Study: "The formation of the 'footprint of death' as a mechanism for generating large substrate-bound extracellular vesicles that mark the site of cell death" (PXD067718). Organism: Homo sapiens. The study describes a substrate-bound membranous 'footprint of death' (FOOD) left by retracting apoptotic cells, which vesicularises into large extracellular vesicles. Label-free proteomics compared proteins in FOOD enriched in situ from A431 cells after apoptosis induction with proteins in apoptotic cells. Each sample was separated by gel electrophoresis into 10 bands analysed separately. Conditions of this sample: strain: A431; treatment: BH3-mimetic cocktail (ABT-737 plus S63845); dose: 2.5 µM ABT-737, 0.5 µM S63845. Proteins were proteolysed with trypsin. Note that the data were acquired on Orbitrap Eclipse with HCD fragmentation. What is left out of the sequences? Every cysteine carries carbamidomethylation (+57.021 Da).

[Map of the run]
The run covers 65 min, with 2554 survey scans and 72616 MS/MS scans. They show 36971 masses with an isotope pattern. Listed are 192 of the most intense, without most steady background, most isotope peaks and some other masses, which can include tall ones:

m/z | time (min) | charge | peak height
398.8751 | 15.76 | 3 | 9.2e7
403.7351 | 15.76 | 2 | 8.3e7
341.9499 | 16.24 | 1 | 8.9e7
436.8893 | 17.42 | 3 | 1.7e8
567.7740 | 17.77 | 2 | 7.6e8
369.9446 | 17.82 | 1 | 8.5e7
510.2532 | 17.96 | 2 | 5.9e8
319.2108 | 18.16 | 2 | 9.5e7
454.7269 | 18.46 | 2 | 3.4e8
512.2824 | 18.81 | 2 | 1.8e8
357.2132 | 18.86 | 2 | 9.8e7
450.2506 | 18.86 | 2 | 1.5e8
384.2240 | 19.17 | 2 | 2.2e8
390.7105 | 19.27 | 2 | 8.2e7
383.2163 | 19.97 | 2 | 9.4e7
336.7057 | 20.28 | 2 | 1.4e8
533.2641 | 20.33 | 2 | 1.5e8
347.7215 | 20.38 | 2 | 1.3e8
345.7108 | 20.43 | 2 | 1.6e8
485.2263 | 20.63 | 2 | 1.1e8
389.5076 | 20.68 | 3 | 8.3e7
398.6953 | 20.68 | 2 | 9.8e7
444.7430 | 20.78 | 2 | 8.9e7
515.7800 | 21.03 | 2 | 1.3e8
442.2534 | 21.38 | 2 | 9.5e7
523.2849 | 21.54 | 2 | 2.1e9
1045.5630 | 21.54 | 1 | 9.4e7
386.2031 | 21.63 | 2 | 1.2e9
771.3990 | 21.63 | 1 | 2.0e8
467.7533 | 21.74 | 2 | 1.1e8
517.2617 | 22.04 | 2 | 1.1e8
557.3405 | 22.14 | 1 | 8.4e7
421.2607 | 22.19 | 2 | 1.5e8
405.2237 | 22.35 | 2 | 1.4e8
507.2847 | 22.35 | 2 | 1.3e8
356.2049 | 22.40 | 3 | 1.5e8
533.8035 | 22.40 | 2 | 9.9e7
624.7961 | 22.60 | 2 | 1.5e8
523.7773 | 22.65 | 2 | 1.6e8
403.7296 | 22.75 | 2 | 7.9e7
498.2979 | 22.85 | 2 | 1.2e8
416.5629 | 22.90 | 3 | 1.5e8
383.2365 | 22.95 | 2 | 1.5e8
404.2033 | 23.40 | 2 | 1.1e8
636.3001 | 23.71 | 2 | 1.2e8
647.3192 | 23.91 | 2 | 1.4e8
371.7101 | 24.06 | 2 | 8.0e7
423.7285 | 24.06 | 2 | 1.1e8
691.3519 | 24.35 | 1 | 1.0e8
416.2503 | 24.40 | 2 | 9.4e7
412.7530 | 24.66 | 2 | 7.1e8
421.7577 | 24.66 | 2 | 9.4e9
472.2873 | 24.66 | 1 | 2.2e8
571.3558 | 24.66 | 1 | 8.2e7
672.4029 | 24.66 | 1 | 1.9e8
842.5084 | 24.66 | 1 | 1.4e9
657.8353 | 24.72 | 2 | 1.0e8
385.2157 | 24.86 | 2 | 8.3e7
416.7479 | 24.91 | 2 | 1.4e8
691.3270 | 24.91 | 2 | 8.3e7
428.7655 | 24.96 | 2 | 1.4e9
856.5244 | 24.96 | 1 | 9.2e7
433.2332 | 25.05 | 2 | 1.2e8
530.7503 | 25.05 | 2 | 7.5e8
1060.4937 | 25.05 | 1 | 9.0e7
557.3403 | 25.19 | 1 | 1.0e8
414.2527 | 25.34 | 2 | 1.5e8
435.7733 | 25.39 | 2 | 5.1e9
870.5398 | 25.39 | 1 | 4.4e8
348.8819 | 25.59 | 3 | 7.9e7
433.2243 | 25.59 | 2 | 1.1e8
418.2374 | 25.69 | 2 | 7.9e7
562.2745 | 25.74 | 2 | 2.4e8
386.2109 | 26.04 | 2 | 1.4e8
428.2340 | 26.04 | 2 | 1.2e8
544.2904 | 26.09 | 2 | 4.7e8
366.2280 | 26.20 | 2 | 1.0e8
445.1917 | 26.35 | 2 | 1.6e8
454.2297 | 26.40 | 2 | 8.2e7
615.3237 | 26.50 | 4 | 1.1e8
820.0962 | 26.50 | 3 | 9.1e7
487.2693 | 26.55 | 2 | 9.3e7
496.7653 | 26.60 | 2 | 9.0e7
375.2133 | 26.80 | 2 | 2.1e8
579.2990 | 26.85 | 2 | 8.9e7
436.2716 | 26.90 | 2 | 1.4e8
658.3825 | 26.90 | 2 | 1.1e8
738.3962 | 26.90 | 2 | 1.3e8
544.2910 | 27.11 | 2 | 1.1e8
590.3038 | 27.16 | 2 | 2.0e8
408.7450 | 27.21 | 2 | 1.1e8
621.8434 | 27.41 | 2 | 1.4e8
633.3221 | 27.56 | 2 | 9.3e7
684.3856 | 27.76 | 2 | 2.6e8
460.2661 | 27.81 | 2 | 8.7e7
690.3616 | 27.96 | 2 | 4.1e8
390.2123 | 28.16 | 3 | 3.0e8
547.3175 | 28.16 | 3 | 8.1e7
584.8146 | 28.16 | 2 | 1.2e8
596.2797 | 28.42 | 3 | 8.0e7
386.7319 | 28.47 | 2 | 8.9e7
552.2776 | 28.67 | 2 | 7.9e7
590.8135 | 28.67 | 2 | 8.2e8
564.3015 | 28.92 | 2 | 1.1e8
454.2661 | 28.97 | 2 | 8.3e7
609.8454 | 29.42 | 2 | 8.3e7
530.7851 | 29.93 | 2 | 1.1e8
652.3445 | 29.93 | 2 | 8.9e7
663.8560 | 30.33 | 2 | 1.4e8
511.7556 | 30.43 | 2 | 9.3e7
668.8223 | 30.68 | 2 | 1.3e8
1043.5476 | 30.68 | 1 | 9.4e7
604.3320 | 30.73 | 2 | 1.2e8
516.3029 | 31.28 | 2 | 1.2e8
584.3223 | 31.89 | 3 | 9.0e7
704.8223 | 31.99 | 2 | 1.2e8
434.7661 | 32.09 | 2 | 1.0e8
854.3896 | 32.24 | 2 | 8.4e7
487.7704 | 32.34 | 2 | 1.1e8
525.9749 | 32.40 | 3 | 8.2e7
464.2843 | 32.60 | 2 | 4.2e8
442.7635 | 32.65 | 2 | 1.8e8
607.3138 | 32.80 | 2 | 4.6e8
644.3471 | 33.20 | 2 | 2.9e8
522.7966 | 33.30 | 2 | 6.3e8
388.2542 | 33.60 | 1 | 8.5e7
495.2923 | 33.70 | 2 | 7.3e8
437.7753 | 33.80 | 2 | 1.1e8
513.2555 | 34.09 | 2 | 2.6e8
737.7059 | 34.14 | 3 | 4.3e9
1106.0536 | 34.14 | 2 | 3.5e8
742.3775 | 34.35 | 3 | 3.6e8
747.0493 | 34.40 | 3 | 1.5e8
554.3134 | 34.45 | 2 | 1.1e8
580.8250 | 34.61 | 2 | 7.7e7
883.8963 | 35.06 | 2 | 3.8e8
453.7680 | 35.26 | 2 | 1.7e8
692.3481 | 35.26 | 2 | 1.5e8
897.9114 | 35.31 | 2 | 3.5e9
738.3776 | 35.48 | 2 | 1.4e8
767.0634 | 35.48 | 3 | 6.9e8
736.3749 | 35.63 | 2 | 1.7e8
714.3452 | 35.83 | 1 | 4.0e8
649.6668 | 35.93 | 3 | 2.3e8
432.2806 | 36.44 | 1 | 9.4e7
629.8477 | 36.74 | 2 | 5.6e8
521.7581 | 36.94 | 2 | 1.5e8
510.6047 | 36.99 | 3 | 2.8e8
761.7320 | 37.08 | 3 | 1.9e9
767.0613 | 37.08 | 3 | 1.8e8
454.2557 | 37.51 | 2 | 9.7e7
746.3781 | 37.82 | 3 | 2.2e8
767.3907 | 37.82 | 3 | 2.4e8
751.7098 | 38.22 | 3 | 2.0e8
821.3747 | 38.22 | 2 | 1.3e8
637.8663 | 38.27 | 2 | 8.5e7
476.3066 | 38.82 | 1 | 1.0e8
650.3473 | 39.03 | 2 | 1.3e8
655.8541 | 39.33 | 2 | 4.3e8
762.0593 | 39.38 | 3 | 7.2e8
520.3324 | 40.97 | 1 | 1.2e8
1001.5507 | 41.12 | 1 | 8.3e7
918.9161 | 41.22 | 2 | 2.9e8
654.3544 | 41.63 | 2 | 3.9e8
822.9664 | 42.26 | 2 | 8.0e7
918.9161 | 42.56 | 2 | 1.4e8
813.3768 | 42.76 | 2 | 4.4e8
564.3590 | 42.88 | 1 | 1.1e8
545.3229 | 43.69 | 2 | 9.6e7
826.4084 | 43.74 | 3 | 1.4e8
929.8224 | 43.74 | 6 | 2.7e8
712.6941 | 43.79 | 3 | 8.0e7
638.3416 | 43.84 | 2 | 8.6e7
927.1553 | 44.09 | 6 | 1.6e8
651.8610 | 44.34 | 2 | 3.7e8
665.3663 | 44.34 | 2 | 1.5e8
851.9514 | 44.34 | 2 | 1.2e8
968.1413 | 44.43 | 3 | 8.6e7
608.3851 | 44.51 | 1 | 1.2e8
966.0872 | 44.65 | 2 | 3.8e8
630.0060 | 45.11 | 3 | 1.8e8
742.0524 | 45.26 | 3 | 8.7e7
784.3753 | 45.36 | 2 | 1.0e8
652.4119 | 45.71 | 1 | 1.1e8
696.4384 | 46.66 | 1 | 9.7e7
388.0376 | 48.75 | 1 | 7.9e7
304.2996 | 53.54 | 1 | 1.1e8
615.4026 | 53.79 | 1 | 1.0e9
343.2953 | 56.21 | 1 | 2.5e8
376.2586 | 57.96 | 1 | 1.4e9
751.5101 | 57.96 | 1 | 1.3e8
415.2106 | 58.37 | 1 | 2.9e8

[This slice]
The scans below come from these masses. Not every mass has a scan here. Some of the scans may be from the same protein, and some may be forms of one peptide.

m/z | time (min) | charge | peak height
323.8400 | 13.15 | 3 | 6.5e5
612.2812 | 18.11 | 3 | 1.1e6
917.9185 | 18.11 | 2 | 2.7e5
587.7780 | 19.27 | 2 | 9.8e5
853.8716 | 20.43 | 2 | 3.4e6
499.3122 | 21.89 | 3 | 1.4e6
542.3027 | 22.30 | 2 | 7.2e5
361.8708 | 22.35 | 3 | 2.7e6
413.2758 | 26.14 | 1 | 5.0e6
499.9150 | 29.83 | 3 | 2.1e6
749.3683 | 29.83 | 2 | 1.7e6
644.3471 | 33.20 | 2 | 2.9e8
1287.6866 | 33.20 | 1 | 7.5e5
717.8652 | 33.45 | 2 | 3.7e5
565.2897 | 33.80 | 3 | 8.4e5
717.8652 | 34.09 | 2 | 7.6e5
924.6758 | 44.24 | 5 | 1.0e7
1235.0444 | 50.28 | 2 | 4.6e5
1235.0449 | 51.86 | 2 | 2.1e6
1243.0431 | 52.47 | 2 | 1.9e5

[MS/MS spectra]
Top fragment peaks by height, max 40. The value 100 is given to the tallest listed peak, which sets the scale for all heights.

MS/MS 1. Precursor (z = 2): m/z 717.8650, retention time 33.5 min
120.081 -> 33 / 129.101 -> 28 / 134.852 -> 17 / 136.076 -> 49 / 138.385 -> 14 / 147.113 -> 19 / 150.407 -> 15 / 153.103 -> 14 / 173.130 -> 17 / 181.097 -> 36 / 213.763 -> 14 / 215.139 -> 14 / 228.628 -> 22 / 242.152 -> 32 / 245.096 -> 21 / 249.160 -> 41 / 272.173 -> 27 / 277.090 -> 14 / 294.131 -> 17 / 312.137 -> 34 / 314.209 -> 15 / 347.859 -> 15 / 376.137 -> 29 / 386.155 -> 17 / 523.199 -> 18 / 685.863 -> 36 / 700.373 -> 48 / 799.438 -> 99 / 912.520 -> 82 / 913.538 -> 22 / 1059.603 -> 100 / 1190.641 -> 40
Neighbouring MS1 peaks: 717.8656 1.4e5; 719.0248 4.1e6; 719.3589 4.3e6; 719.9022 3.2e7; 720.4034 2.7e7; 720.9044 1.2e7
Peak annotations: 272.173 is y2; 700.373 is y6; 799.438 is y7; 912.520 is y8; 1059.603 is y9; 1190.641 is y10; 245.096 is b2; 376.137 is b3; 523.199 is b4; 181.097 is b2-64; 312.137 is b3-64; 685.863 is parent-64^2+; 120.081 is imm(F)
Candidate sequences:
  M(+15.99)PMFIVNTNVPR (confidence 99%)
Source protein: Macrophage migration inhibitory factor (MIF, P14174)

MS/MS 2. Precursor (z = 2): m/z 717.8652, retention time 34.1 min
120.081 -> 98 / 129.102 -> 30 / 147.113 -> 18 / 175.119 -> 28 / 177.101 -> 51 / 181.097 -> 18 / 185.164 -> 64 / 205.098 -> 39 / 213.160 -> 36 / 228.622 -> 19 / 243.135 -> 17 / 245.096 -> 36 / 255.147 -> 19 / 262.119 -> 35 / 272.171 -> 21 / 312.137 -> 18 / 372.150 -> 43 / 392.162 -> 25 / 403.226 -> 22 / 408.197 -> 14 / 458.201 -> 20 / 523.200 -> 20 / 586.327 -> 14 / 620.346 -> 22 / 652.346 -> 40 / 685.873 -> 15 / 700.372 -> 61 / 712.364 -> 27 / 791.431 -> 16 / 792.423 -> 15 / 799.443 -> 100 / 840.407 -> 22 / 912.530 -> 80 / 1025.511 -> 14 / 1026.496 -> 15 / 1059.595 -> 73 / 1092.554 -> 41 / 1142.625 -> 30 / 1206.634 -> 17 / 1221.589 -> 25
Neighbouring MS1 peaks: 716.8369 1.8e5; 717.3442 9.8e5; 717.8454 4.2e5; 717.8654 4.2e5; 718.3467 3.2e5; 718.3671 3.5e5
Same precursor as scan 1. A modification may sit on another residue here, which would move the fragments between the two sites. Shared peaks include scan 1's b4, y2, y6, y7, y8 and y9.
Peak annotations: 175.119 is y1; 272.171 is y2; 586.327 is y5; 700.372 is y6; 799.443 is y7; 912.530 is y8; 1059.595 is y9; 1206.634 is y10; 652.346 is y11^2+; 523.200 is b4; 255.147 is y2-17; 620.346 is y11-64^2+; 312.137 is b3-64; 185.164 is int IV-28; 213.160 is int IV; 245.096 is int PM(+15.99); 392.162 is int PM(+15.99)F; 408.197 is int M(+15.99)FI; 120.081 is imm(F)
Candidate sequences:
  MPM(+15.99)FIVNTNVPR (confidence 95%)
Source protein: Macrophage migration inhibitory factor (MIF, P14174)

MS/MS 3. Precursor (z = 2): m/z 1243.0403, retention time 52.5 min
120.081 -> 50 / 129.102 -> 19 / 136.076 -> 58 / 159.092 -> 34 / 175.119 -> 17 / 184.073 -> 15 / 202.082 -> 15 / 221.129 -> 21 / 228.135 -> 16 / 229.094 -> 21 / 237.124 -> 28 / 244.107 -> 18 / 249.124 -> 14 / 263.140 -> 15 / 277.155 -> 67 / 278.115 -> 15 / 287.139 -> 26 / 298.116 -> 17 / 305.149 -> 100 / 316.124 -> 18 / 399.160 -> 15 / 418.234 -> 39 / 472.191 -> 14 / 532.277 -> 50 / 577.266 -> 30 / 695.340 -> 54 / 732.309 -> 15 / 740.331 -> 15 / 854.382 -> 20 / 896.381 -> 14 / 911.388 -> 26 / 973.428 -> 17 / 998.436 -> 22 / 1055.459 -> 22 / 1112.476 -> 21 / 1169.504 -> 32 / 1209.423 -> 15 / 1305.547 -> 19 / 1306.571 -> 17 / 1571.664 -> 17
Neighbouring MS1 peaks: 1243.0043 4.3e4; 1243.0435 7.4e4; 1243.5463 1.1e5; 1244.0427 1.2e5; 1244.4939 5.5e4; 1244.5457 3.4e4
Peak annotations: 237.124 is y2; 896.381 is y8; 305.149 is b2; 418.234 is b3; 532.277 is b4; 695.340 is b5; 973.428 is b7; 1305.547 is b10; 287.139 is b2-18; 277.155 is a2; 184.073 is int NS-18; 202.082 is int NS; 221.129 is int TF-28; 228.135 is int IN; 229.094 is int NN; 244.107 is int GW; 249.124 is int TF; 278.115 is int NY; 298.116 is int NNS-18; 316.124 is int NNS; 472.191 is int GWNN; 120.081 is imm(F); 136.076 is imm(Y); 159.092 is imm(W)
Candidate sequences:
  (+42.01)-VYINYYDM(+15.99)NAANVGWNNSTFA (confidence 40%)
Source protein: Macrophage migration inhibitory factor (MIF, P14174), if the peptide is right

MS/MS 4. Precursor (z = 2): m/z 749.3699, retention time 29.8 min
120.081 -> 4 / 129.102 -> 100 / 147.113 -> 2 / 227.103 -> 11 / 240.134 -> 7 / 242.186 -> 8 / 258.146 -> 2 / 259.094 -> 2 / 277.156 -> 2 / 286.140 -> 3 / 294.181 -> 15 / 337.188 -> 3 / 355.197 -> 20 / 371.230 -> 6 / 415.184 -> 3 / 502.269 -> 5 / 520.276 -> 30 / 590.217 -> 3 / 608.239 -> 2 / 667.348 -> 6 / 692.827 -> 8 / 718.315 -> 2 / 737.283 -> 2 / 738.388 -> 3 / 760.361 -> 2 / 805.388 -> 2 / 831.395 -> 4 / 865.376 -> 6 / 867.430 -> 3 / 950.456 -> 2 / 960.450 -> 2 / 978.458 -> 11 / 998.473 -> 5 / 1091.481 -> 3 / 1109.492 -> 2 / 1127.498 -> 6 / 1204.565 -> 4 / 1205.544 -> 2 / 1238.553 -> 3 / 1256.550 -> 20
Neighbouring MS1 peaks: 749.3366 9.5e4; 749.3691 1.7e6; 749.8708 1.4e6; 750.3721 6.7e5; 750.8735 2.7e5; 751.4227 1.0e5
Peak annotations: 294.181 is y2; 520.276 is y4; 667.348 is y5; 738.388 is y6; 867.430 is y7; 998.473 is y8; 1127.498 is y9; 1256.550 is y10; 692.827 is y11^2+; 242.186 is b2; 371.230 is b3; 760.361 is b6; 831.395 is b7; 978.458 is b8; 1204.565 is b10; 277.156 is y2-17; 502.269 is y4-18; 1109.492 is y9-18; 1238.553 is y10-18; 960.450 is b8-18; 227.103 is int PE; 240.134 is int KE-18; 258.146 is int KE; 259.094 is int EE; 337.188 is int PEK-18; 355.197 is int PEK; 120.081 is imm(F)
Candidate sequences:
  IKEEMEAFPEKF (confidence 99%)
Source protein: Proteasome assembly chaperone 4 (PSMG4, Q5JS54)

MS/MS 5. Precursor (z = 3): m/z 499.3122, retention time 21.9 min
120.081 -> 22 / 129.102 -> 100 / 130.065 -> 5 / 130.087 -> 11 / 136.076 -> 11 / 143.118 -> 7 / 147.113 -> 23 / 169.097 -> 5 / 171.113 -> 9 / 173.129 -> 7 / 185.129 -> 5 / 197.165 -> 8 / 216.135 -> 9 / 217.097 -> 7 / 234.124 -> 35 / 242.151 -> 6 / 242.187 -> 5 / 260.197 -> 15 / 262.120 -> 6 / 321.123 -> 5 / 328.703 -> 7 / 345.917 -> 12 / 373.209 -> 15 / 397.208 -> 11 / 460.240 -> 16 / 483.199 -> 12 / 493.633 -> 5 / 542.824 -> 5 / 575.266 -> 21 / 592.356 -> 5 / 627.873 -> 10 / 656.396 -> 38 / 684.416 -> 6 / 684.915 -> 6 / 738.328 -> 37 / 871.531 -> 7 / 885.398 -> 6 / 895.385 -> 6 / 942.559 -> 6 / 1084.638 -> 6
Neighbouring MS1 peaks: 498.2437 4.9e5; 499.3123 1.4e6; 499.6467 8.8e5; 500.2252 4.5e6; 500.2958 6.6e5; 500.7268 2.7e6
Peak annotations: 147.113 is y1; 260.197 is y2; 656.396 is y6; 328.703 is y6^2+; 871.531 is y8; 942.559 is y9; 1084.638 is y11; 542.824 is y11^2+; 592.356 is y12^2+; 627.873 is y13^2+; 684.416 is y14^2+; 242.187 is b2; 129.102 is y1-18; 130.087 is y1-17; 493.633 is parent-17^3+; 242.151 is int AVA; 397.208 is int PAVE; 684.915 is y14^2+ isotope
Candidate sequences:
  KIAVAAASKPAVEIK (confidence 99%)
Source protein: Cellular retinoic acid-binding protein 2 (CRABP2, P29373)
Likely also present: NFYDSPEK (2+), giving 262.120 is b2; 373.209 is y3; 460.240 is y4; 575.266 is y5; 738.328 is y6; 885.398 is y7

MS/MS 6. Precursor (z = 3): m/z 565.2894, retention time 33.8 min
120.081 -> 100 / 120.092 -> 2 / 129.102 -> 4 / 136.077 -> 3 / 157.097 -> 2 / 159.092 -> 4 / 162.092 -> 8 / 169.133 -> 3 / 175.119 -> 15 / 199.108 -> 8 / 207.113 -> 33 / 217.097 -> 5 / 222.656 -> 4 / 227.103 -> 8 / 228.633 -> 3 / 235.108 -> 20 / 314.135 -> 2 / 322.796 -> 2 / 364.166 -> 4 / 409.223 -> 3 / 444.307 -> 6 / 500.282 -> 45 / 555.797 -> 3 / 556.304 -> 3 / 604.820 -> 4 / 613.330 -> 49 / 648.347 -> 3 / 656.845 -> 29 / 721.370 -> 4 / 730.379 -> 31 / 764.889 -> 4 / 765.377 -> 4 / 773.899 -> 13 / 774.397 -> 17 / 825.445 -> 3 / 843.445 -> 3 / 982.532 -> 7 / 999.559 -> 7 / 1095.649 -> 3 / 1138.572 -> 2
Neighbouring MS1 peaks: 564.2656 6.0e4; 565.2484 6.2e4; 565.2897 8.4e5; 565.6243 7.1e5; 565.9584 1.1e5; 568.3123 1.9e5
Peak annotations: 175.119 is y1; 444.307 is y3; 222.656 is y3^2+; 999.559 is y8; 500.282 is y8^2+; 613.330 is y10^2+; 656.845 is y11^2+; 730.379 is y12^2+; 773.899 is y13^2+; 235.108 is b2; 982.532 is y8-17; 555.797 is y9-18^2+; 604.820 is y10-17^2+; 721.370 is y12-18^2+; 764.889 is y13-18^2+; 765.377 is y13-17^2+; 217.097 is b2-18; 364.166 is b3-18; 207.113 is a2; 199.108 is int PT; 227.103 is int PE; 314.135 is int SPE; 120.081 is imm(F); 774.397 is y13^2+ isotope
Candidate sequences:
  FSFSPEPTLEDIRR (confidence 99%)
Source protein: dCTP pyrophosphatase 1 (DCTPP1, Q9H773)

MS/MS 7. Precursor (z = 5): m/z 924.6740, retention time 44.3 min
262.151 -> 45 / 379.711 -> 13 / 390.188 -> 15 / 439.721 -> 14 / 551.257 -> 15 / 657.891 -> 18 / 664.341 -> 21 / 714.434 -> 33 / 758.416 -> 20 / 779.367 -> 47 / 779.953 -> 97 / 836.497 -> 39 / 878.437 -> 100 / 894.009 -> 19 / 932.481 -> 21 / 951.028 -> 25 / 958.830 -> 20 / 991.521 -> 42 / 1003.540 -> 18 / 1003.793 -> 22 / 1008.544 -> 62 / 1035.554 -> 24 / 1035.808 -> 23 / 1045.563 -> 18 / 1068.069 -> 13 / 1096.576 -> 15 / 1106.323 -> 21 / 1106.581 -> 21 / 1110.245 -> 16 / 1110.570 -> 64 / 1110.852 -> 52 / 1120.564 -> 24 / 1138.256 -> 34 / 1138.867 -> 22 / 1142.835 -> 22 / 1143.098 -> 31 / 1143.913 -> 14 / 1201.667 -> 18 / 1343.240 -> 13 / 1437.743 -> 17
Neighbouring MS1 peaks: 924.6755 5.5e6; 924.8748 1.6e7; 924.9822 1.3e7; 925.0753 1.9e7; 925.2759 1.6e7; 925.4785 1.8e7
Peak annotations: 262.151 is y2; 878.437 is b8; 439.721 is b8^2+; 991.521 is b9
Candidate sequences:
  HTLVDPSQLSGFPLNILCLLPHLIQHFDSPTQFCKETASR at M+2 (confidence 35%)
Source protein: Protein furry homolog-like (FRYL, O94915), if the peptide is right

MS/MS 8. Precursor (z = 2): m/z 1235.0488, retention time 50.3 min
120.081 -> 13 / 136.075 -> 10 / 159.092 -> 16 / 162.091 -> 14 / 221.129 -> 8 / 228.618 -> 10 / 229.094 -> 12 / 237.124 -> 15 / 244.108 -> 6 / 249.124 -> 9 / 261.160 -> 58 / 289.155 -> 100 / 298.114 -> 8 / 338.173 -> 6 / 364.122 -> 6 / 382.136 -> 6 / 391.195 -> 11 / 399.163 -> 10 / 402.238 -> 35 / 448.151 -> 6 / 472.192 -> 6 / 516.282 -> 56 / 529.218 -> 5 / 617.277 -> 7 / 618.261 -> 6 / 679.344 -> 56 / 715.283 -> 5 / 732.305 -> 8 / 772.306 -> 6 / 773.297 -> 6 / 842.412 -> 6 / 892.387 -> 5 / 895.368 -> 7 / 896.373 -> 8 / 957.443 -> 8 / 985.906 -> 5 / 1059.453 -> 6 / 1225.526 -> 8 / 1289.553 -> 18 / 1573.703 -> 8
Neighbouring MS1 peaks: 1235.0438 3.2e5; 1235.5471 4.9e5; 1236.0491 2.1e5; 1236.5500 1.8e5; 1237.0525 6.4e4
Peak annotations: 237.124 is y2; 338.173 is y3; 289.155 is b2; 402.238 is b3; 516.282 is b4; 679.344 is b5; 842.412 is b6; 957.443 is b7; 1289.553 is b10; 1573.703 is b13; 261.160 is a2; 221.129 is int TF-28; 229.094 is int NN; 244.108 is int GW; 249.124 is int TF; 391.195 is int YIN; 448.151 is int DM(+15.99)NA; 472.192 is int GWNN; 120.081 is imm(F); 136.075 is imm(Y); 159.092 is imm(W)
Candidate sequences:
  (+26.02)-VYINYYDM(+15.99)NAANVGWNNSTFA (confidence 90%)
Source protein: Macrophage migration inhibitory factor (MIF, P14174)

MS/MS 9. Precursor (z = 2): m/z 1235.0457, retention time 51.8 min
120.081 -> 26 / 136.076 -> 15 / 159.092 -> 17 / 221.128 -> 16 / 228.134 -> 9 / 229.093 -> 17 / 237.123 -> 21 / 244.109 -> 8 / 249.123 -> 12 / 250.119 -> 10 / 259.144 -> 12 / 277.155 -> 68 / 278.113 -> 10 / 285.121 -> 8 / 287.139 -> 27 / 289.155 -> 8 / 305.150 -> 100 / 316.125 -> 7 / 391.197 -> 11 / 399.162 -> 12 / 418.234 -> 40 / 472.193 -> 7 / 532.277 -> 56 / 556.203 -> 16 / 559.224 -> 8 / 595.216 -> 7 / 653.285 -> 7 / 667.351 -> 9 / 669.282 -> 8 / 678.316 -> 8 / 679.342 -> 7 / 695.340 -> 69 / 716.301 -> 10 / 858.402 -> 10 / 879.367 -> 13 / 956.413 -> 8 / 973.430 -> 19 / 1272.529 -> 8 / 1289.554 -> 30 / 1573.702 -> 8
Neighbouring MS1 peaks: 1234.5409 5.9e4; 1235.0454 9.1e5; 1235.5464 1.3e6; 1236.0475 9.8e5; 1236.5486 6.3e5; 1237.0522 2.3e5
The same precursor as scan 8, but 2 min later. A modification may sit on another residue here, which would move the fragments between the two sites. Shared peaks include that scan's b10, b13 and y2.
Peak annotations: 237.123 is y2; 653.285 is y6; 305.150 is b2; 418.234 is b3; 532.277 is b4; 695.340 is b5; 858.402 is b6; 973.430 is b7; 1289.554 is b10; 1573.702 is b13; 879.367 is y8-17; 287.139 is b2-18; 678.316 is b5-17; 956.413 is b7-17; 1272.529 is b10-17; 277.155 is a2; 221.128 is int TF-28; 228.134 is int IN; 229.093 is int NN; 244.109 is int GW; 249.123 is int TF; 250.119 is int NY-28; 278.113 is int NY; 316.125 is int NNS; 391.197 is int YIN; 472.193 is int GWNN; 556.203 is int NYYD; 120.081 is imm(F); 136.076 is imm(Y); 159.092 is imm(W)
Candidate sequences:
  (+42.01)-VYINYYDMNAANVGWNNSTFA (confidence 90%)
Source protein: Macrophage migration inhibitory factor (MIF, P14174)

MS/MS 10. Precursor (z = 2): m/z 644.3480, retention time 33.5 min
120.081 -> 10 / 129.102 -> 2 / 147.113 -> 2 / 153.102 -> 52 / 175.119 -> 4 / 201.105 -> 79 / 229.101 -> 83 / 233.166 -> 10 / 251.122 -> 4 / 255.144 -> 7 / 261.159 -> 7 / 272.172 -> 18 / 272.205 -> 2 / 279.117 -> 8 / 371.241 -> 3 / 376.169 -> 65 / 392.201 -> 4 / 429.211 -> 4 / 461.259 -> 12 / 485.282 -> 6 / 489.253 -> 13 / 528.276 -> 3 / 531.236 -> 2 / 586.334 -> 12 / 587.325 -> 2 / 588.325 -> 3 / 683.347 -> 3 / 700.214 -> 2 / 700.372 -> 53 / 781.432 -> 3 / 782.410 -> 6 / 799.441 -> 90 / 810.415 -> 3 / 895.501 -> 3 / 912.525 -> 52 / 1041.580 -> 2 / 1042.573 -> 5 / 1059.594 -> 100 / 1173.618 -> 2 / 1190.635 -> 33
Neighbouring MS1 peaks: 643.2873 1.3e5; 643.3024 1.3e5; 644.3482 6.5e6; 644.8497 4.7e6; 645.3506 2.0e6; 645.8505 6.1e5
Compared with scan 1, this peptide measures about 147.03 Da lighter. Recurring here: that scan's y2, y6, y7, y8, y9 and y10. Shifted by that mass: scan 1's b3 to 229.101 (b2 here), b4 to 376.169 (b3 here).
Peak annotations: 175.119 is y1; 272.172 is y2; 371.241 is y3; 485.282 is y4; 586.334 is y5; 700.372 is y6; 799.441 is y7; 912.525 is y8; 1059.594 is y9; 1190.635 is y10; 229.101 is b2; 376.169 is b3; 489.253 is b4; 588.325 is b5; 255.144 is y2-17; 683.347 is y6-17; 781.432 is y7-18; 782.410 is y7-17; 895.501 is y8-17; 1041.580 is y9-18; 1042.573 is y9-17; 1173.618 is y10-17; 201.105 is a2; 461.259 is a4; 233.166 is int FI-28; 251.122 is int MF-28; 261.159 is int FI; 279.117 is int MF; 392.201 is int MFI; 429.211 is int VNTN; 120.081 is imm(F)
Candidate sequences:
  PMFIVNTNVPR (confidence 99%)
Source protein: Macrophage migration inhibitory factor (MIF, P14174)

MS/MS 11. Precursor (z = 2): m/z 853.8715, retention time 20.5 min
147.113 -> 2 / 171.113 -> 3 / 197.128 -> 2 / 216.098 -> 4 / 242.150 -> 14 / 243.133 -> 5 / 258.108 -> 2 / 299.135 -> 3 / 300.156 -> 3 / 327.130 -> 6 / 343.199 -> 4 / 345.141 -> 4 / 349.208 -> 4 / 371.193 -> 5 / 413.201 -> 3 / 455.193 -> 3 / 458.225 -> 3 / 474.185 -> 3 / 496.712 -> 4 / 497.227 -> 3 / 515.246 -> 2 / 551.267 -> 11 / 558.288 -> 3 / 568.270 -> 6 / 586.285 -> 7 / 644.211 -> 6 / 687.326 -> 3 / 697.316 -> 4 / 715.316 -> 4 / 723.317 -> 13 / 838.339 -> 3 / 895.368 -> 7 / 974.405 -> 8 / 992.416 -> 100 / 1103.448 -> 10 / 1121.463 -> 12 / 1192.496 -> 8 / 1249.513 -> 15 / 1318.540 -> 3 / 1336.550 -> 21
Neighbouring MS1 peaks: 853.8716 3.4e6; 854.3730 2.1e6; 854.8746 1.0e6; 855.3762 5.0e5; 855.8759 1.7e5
Peak annotations: 147.113 is y1; 349.208 is y3; 551.267 is y5; 723.317 is y7; 838.339 is y8; 895.368 is y9; 992.416 is y10; 496.712 is y10^2+; 1121.463 is y11; 1192.496 is y12; 1249.513 is y13; 1336.550 is y14; 242.150 is b3; 371.193 is b4; 458.225 is b5; 515.246 is b6; 586.285 is b7; 974.405 is y10-18; 1103.448 is y11-18; 1318.540 is y14-18; 568.270 is b7-18; 697.316 is b8-18; 343.199 is a4; 558.288 is a7; 171.113 is int GL; 216.098 is int SGA; 243.133 is int LE; 258.108 is int GAE; 300.156 is int GLE; 327.130 is int PGDG; 345.141 is int ESGA
Candidate sequences:
  AGLESGAEPGDGDSDTTK (confidence 99%)
Source protein: H/ACA ribonucleoprotein complex subunit DKC1 (DKC1, O60832)

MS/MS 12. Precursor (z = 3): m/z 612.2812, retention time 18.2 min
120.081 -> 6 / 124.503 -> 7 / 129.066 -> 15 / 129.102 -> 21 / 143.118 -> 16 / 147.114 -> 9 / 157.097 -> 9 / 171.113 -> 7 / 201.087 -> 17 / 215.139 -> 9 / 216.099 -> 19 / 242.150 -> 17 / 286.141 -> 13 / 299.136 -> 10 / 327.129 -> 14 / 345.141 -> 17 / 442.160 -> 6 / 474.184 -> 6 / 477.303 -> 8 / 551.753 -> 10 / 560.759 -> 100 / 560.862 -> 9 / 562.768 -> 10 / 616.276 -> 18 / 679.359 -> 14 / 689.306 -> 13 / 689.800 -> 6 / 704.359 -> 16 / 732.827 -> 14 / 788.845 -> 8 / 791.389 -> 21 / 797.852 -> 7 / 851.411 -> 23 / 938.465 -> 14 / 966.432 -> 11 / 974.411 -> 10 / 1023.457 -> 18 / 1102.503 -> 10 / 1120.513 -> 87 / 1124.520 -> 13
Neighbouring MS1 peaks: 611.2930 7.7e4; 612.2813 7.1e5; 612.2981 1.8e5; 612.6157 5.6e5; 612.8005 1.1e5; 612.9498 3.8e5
Relative to scan 11, this peptide measures about 128.09 Da heavier. Shared peaks include scan 11's b3 and y1. Shifted by that mass: scan 11's y3 to 477.303 (y4 here), y5 to 679.359 (y6 here), y7 to 851.411 (y8 here), y8 to 966.432 (y9 here), y9 to 1023.457 (y10 here).
Peak annotations: 147.114 is y1; 477.303 is y4; 679.359 is y6; 851.411 is y8; 966.432 is y9; 1023.457 is y10; 1120.513 is y11; 560.759 is y11^2+; 689.306 is y14^2+; 732.827 is y15^2+; 129.066 is b2; 242.150 is b3; 129.102 is y1-18; 1102.503 is y11-18; 551.753 is y11-18^2+; 616.276 is y12-18^2+; 143.118 is int GL-28; 171.113 is int GL; 201.087 is int AE; 216.099 is int SGA; 327.129 is int PGDG; 345.141 is int ESGA; 442.160 is int PGDGD
Candidate sequences:
  AGLESGAEPGDGDSDTTKK (confidence 99%)
Source protein: H/ACA ribonucleoprotein complex subunit DKC1 (DKC1, O60832)

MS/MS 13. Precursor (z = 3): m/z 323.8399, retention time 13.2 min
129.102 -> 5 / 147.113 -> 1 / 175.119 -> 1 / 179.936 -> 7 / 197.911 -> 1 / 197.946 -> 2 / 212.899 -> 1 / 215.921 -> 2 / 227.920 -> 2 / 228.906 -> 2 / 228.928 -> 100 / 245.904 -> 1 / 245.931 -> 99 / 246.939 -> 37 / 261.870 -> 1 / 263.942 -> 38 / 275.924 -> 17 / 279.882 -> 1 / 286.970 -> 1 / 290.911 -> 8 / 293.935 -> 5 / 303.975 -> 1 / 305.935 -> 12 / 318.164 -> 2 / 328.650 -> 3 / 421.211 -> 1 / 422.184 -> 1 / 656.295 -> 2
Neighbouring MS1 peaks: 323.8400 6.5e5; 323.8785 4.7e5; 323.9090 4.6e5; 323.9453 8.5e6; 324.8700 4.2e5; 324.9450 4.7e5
Peak annotations: 175.119 is y1; 422.184 is y3; 656.295 is y5; 328.650 is y5^2+; 421.211 is y7^2+; 318.164 is parent-17^3+
Candidate sequences:
  KGKPHCSR (confidence 90%)
Source protein: Large ribosomal subunit protein eL6 (RPL6, Q02878)

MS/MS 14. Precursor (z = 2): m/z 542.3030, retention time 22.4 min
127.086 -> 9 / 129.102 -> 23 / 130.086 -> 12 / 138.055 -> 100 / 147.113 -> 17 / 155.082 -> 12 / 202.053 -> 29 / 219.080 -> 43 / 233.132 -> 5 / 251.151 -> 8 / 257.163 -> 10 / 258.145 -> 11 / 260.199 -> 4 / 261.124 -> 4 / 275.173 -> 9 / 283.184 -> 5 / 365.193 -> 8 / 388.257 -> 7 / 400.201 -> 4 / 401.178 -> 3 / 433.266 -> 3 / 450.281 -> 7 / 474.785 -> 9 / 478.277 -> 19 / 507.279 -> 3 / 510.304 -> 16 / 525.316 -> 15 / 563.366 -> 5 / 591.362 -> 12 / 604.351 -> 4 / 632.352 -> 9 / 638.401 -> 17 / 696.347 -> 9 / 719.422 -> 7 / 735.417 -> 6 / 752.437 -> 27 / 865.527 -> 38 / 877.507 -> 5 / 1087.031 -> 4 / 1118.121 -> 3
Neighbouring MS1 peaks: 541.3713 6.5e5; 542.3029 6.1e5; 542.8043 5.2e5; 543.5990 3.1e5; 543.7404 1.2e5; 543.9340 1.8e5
Peak annotations: 147.113 is y1; 275.173 is y2; 388.257 is y3; 525.316 is y4; 638.401 is y5; 752.437 is y6; 865.527 is y7; 433.266 is y7^2+; 219.080 is b2; 696.347 is b6; 129.102 is y1-18; 130.086 is y1-17; 257.163 is y2-18; 258.145 is y2-17; 735.417 is y6-17; 155.082 is b2-64; 632.352 is b6-64; 510.304 is parent-64^2+; 365.193 is int NLH; 478.277 is int INLH
Candidate sequences:
  AM(+15.99)INLHIQK (confidence 99%)
Source protein: CDGSH iron-sulfur domain-containing protein 1 (CISD1, Q9NZ45)

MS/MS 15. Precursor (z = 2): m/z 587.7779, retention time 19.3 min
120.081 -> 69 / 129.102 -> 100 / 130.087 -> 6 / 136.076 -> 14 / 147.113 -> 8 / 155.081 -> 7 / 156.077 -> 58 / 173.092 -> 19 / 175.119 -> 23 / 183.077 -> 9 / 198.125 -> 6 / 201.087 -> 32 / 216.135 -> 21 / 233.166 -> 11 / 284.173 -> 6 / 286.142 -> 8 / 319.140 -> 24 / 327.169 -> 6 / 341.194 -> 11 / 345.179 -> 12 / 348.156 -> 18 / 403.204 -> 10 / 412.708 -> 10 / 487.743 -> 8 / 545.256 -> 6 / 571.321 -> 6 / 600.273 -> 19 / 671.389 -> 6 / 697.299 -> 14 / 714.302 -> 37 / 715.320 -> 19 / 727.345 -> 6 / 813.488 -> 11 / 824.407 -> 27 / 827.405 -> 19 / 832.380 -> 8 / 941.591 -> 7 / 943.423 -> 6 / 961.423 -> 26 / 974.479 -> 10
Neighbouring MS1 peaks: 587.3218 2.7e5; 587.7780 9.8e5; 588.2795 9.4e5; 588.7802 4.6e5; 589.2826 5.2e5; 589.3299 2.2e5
Peak annotations: 147.113 is y1; 284.173 is y2; 341.194 is y3; 600.273 is y6; 827.405 is y8; 974.479 is y9; 487.743 is y9^2+; 201.087 is b2; 348.156 is b3; 129.102 is y1-18; 130.087 is y1-17; 697.299 is y7-17; 183.077 is b2-18; 173.092 is a2; 120.081 is imm(F)
Candidate sequences:
  EAFLNGSDGHK (confidence 99%)
Source protein: Cell adhesion molecule 4 (CADM4, Q8NFZ8)

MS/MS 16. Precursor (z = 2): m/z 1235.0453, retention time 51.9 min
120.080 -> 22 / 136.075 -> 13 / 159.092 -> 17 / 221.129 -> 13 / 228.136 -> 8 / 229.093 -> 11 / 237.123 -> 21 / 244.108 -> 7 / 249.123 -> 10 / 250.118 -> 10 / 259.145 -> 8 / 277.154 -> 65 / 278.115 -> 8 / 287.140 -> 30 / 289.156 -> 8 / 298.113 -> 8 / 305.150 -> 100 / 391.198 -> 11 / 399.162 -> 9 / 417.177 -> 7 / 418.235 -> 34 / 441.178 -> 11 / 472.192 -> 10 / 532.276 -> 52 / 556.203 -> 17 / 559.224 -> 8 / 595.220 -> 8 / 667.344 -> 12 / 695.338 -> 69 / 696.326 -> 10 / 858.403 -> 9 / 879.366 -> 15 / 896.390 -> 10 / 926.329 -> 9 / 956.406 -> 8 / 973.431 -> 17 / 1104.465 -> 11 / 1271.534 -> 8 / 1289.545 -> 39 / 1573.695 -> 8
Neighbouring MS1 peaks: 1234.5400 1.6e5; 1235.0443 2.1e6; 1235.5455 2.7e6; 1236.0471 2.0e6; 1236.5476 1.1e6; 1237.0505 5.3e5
The same precursor as scan 9 and at about the same time. Shared peaks include that scan's b3, b4, b5, b6, b7, b10, b13 and y2.
Peak annotations: 237.123 is y2; 896.390 is y8; 305.150 is b2; 418.235 is b3; 532.276 is b4; 695.338 is b5; 858.403 is b6; 973.431 is b7; 1104.465 is b8; 1289.545 is b10; 1573.695 is b13; 879.366 is y8-17; 287.140 is b2-18; 956.406 is b7-17; 1271.534 is b10-18; 277.154 is a2; 667.344 is a5; 221.129 is int TF-28; 228.136 is int IN; 229.093 is int NN; 244.108 is int GW; 249.123 is int TF; 250.118 is int NY-28; 278.115 is int NY; 391.198 is int YIN; 441.178 is int NYY; 472.192 is int GWNN; 556.203 is int NYYD; 120.080 is imm(F); 136.075 is imm(Y); 159.092 is imm(W)
Candidate sequences:
  (+42.01)-VYINYYDMNAANVGWNNSTFA (confidence 90%)
Source protein: Macrophage migration inhibitory factor (MIF, P14174)

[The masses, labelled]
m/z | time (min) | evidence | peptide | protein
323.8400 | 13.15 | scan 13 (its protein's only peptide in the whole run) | KGKPHCSR | RPL6 (rests on one peptide)
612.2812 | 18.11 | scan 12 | AGLESGAEPGDGDSDTTKK | DKC1
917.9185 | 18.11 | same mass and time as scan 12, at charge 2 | AGLESGAEPGDGDSDTTKK | DKC1
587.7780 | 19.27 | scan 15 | EAFLNGSDGHK | CADM4
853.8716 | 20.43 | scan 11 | AGLESGAEPGDGDSDTTK | DKC1
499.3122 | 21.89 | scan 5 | KIAVAAASKPAVEIK | CRABP2
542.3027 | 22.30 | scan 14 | AM(+15.99)INLHIQK | CISD1
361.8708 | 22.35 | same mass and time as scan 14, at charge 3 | AM(+15.99)INLHIQK | CISD1
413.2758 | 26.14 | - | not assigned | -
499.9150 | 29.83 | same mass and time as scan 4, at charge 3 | IKEEMEAFPEKF | PSMG4
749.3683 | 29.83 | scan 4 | IKEEMEAFPEKF | PSMG4
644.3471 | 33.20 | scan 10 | PMFIVNTNVPR | MIF
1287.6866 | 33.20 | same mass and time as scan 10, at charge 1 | PMFIVNTNVPR | MIF
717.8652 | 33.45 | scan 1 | M(+15.99)PMFIVNTNVPR | MIF
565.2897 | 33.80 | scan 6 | FSFSPEPTLEDIRR | DCTPP1
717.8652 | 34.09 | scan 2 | MPM(+15.99)FIVNTNVPR | MIF
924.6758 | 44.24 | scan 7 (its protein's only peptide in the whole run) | HTLVDPSQLSGFPLNILCLLPHLIQHFDSPTQFCKETASR at M+2 (only a guess) | FRYL, if the peptide is right (rests on one peptide)
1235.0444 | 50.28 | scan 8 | (+26.02)-VYINYYDM(+15.99)NAANVGWNNSTFA | MIF
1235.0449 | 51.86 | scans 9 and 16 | (+42.01)-VYINYYDMNAANVGWNNSTFA | MIF
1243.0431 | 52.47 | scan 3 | (+42.01)-VYINYYDM(+15.99)NAANVGWNNSTFA (only a guess) | MIF, if the peptide is right

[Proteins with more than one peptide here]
- Scans 1, 2, 8, 9, 10 and 16: 3 peptides of Macrophage migration inhibitory factor (MIF, P14174). These scans cover residues 1-12 and 95-115 of its 115 residues. Scan 3 may belong here too.
- Scans 11 and 12: 2 peptides of H/ACA ribonucleoprotein complex subunit DKC1 (DKC1, O60832). These scans cover residues 481-499 of its 514 residues.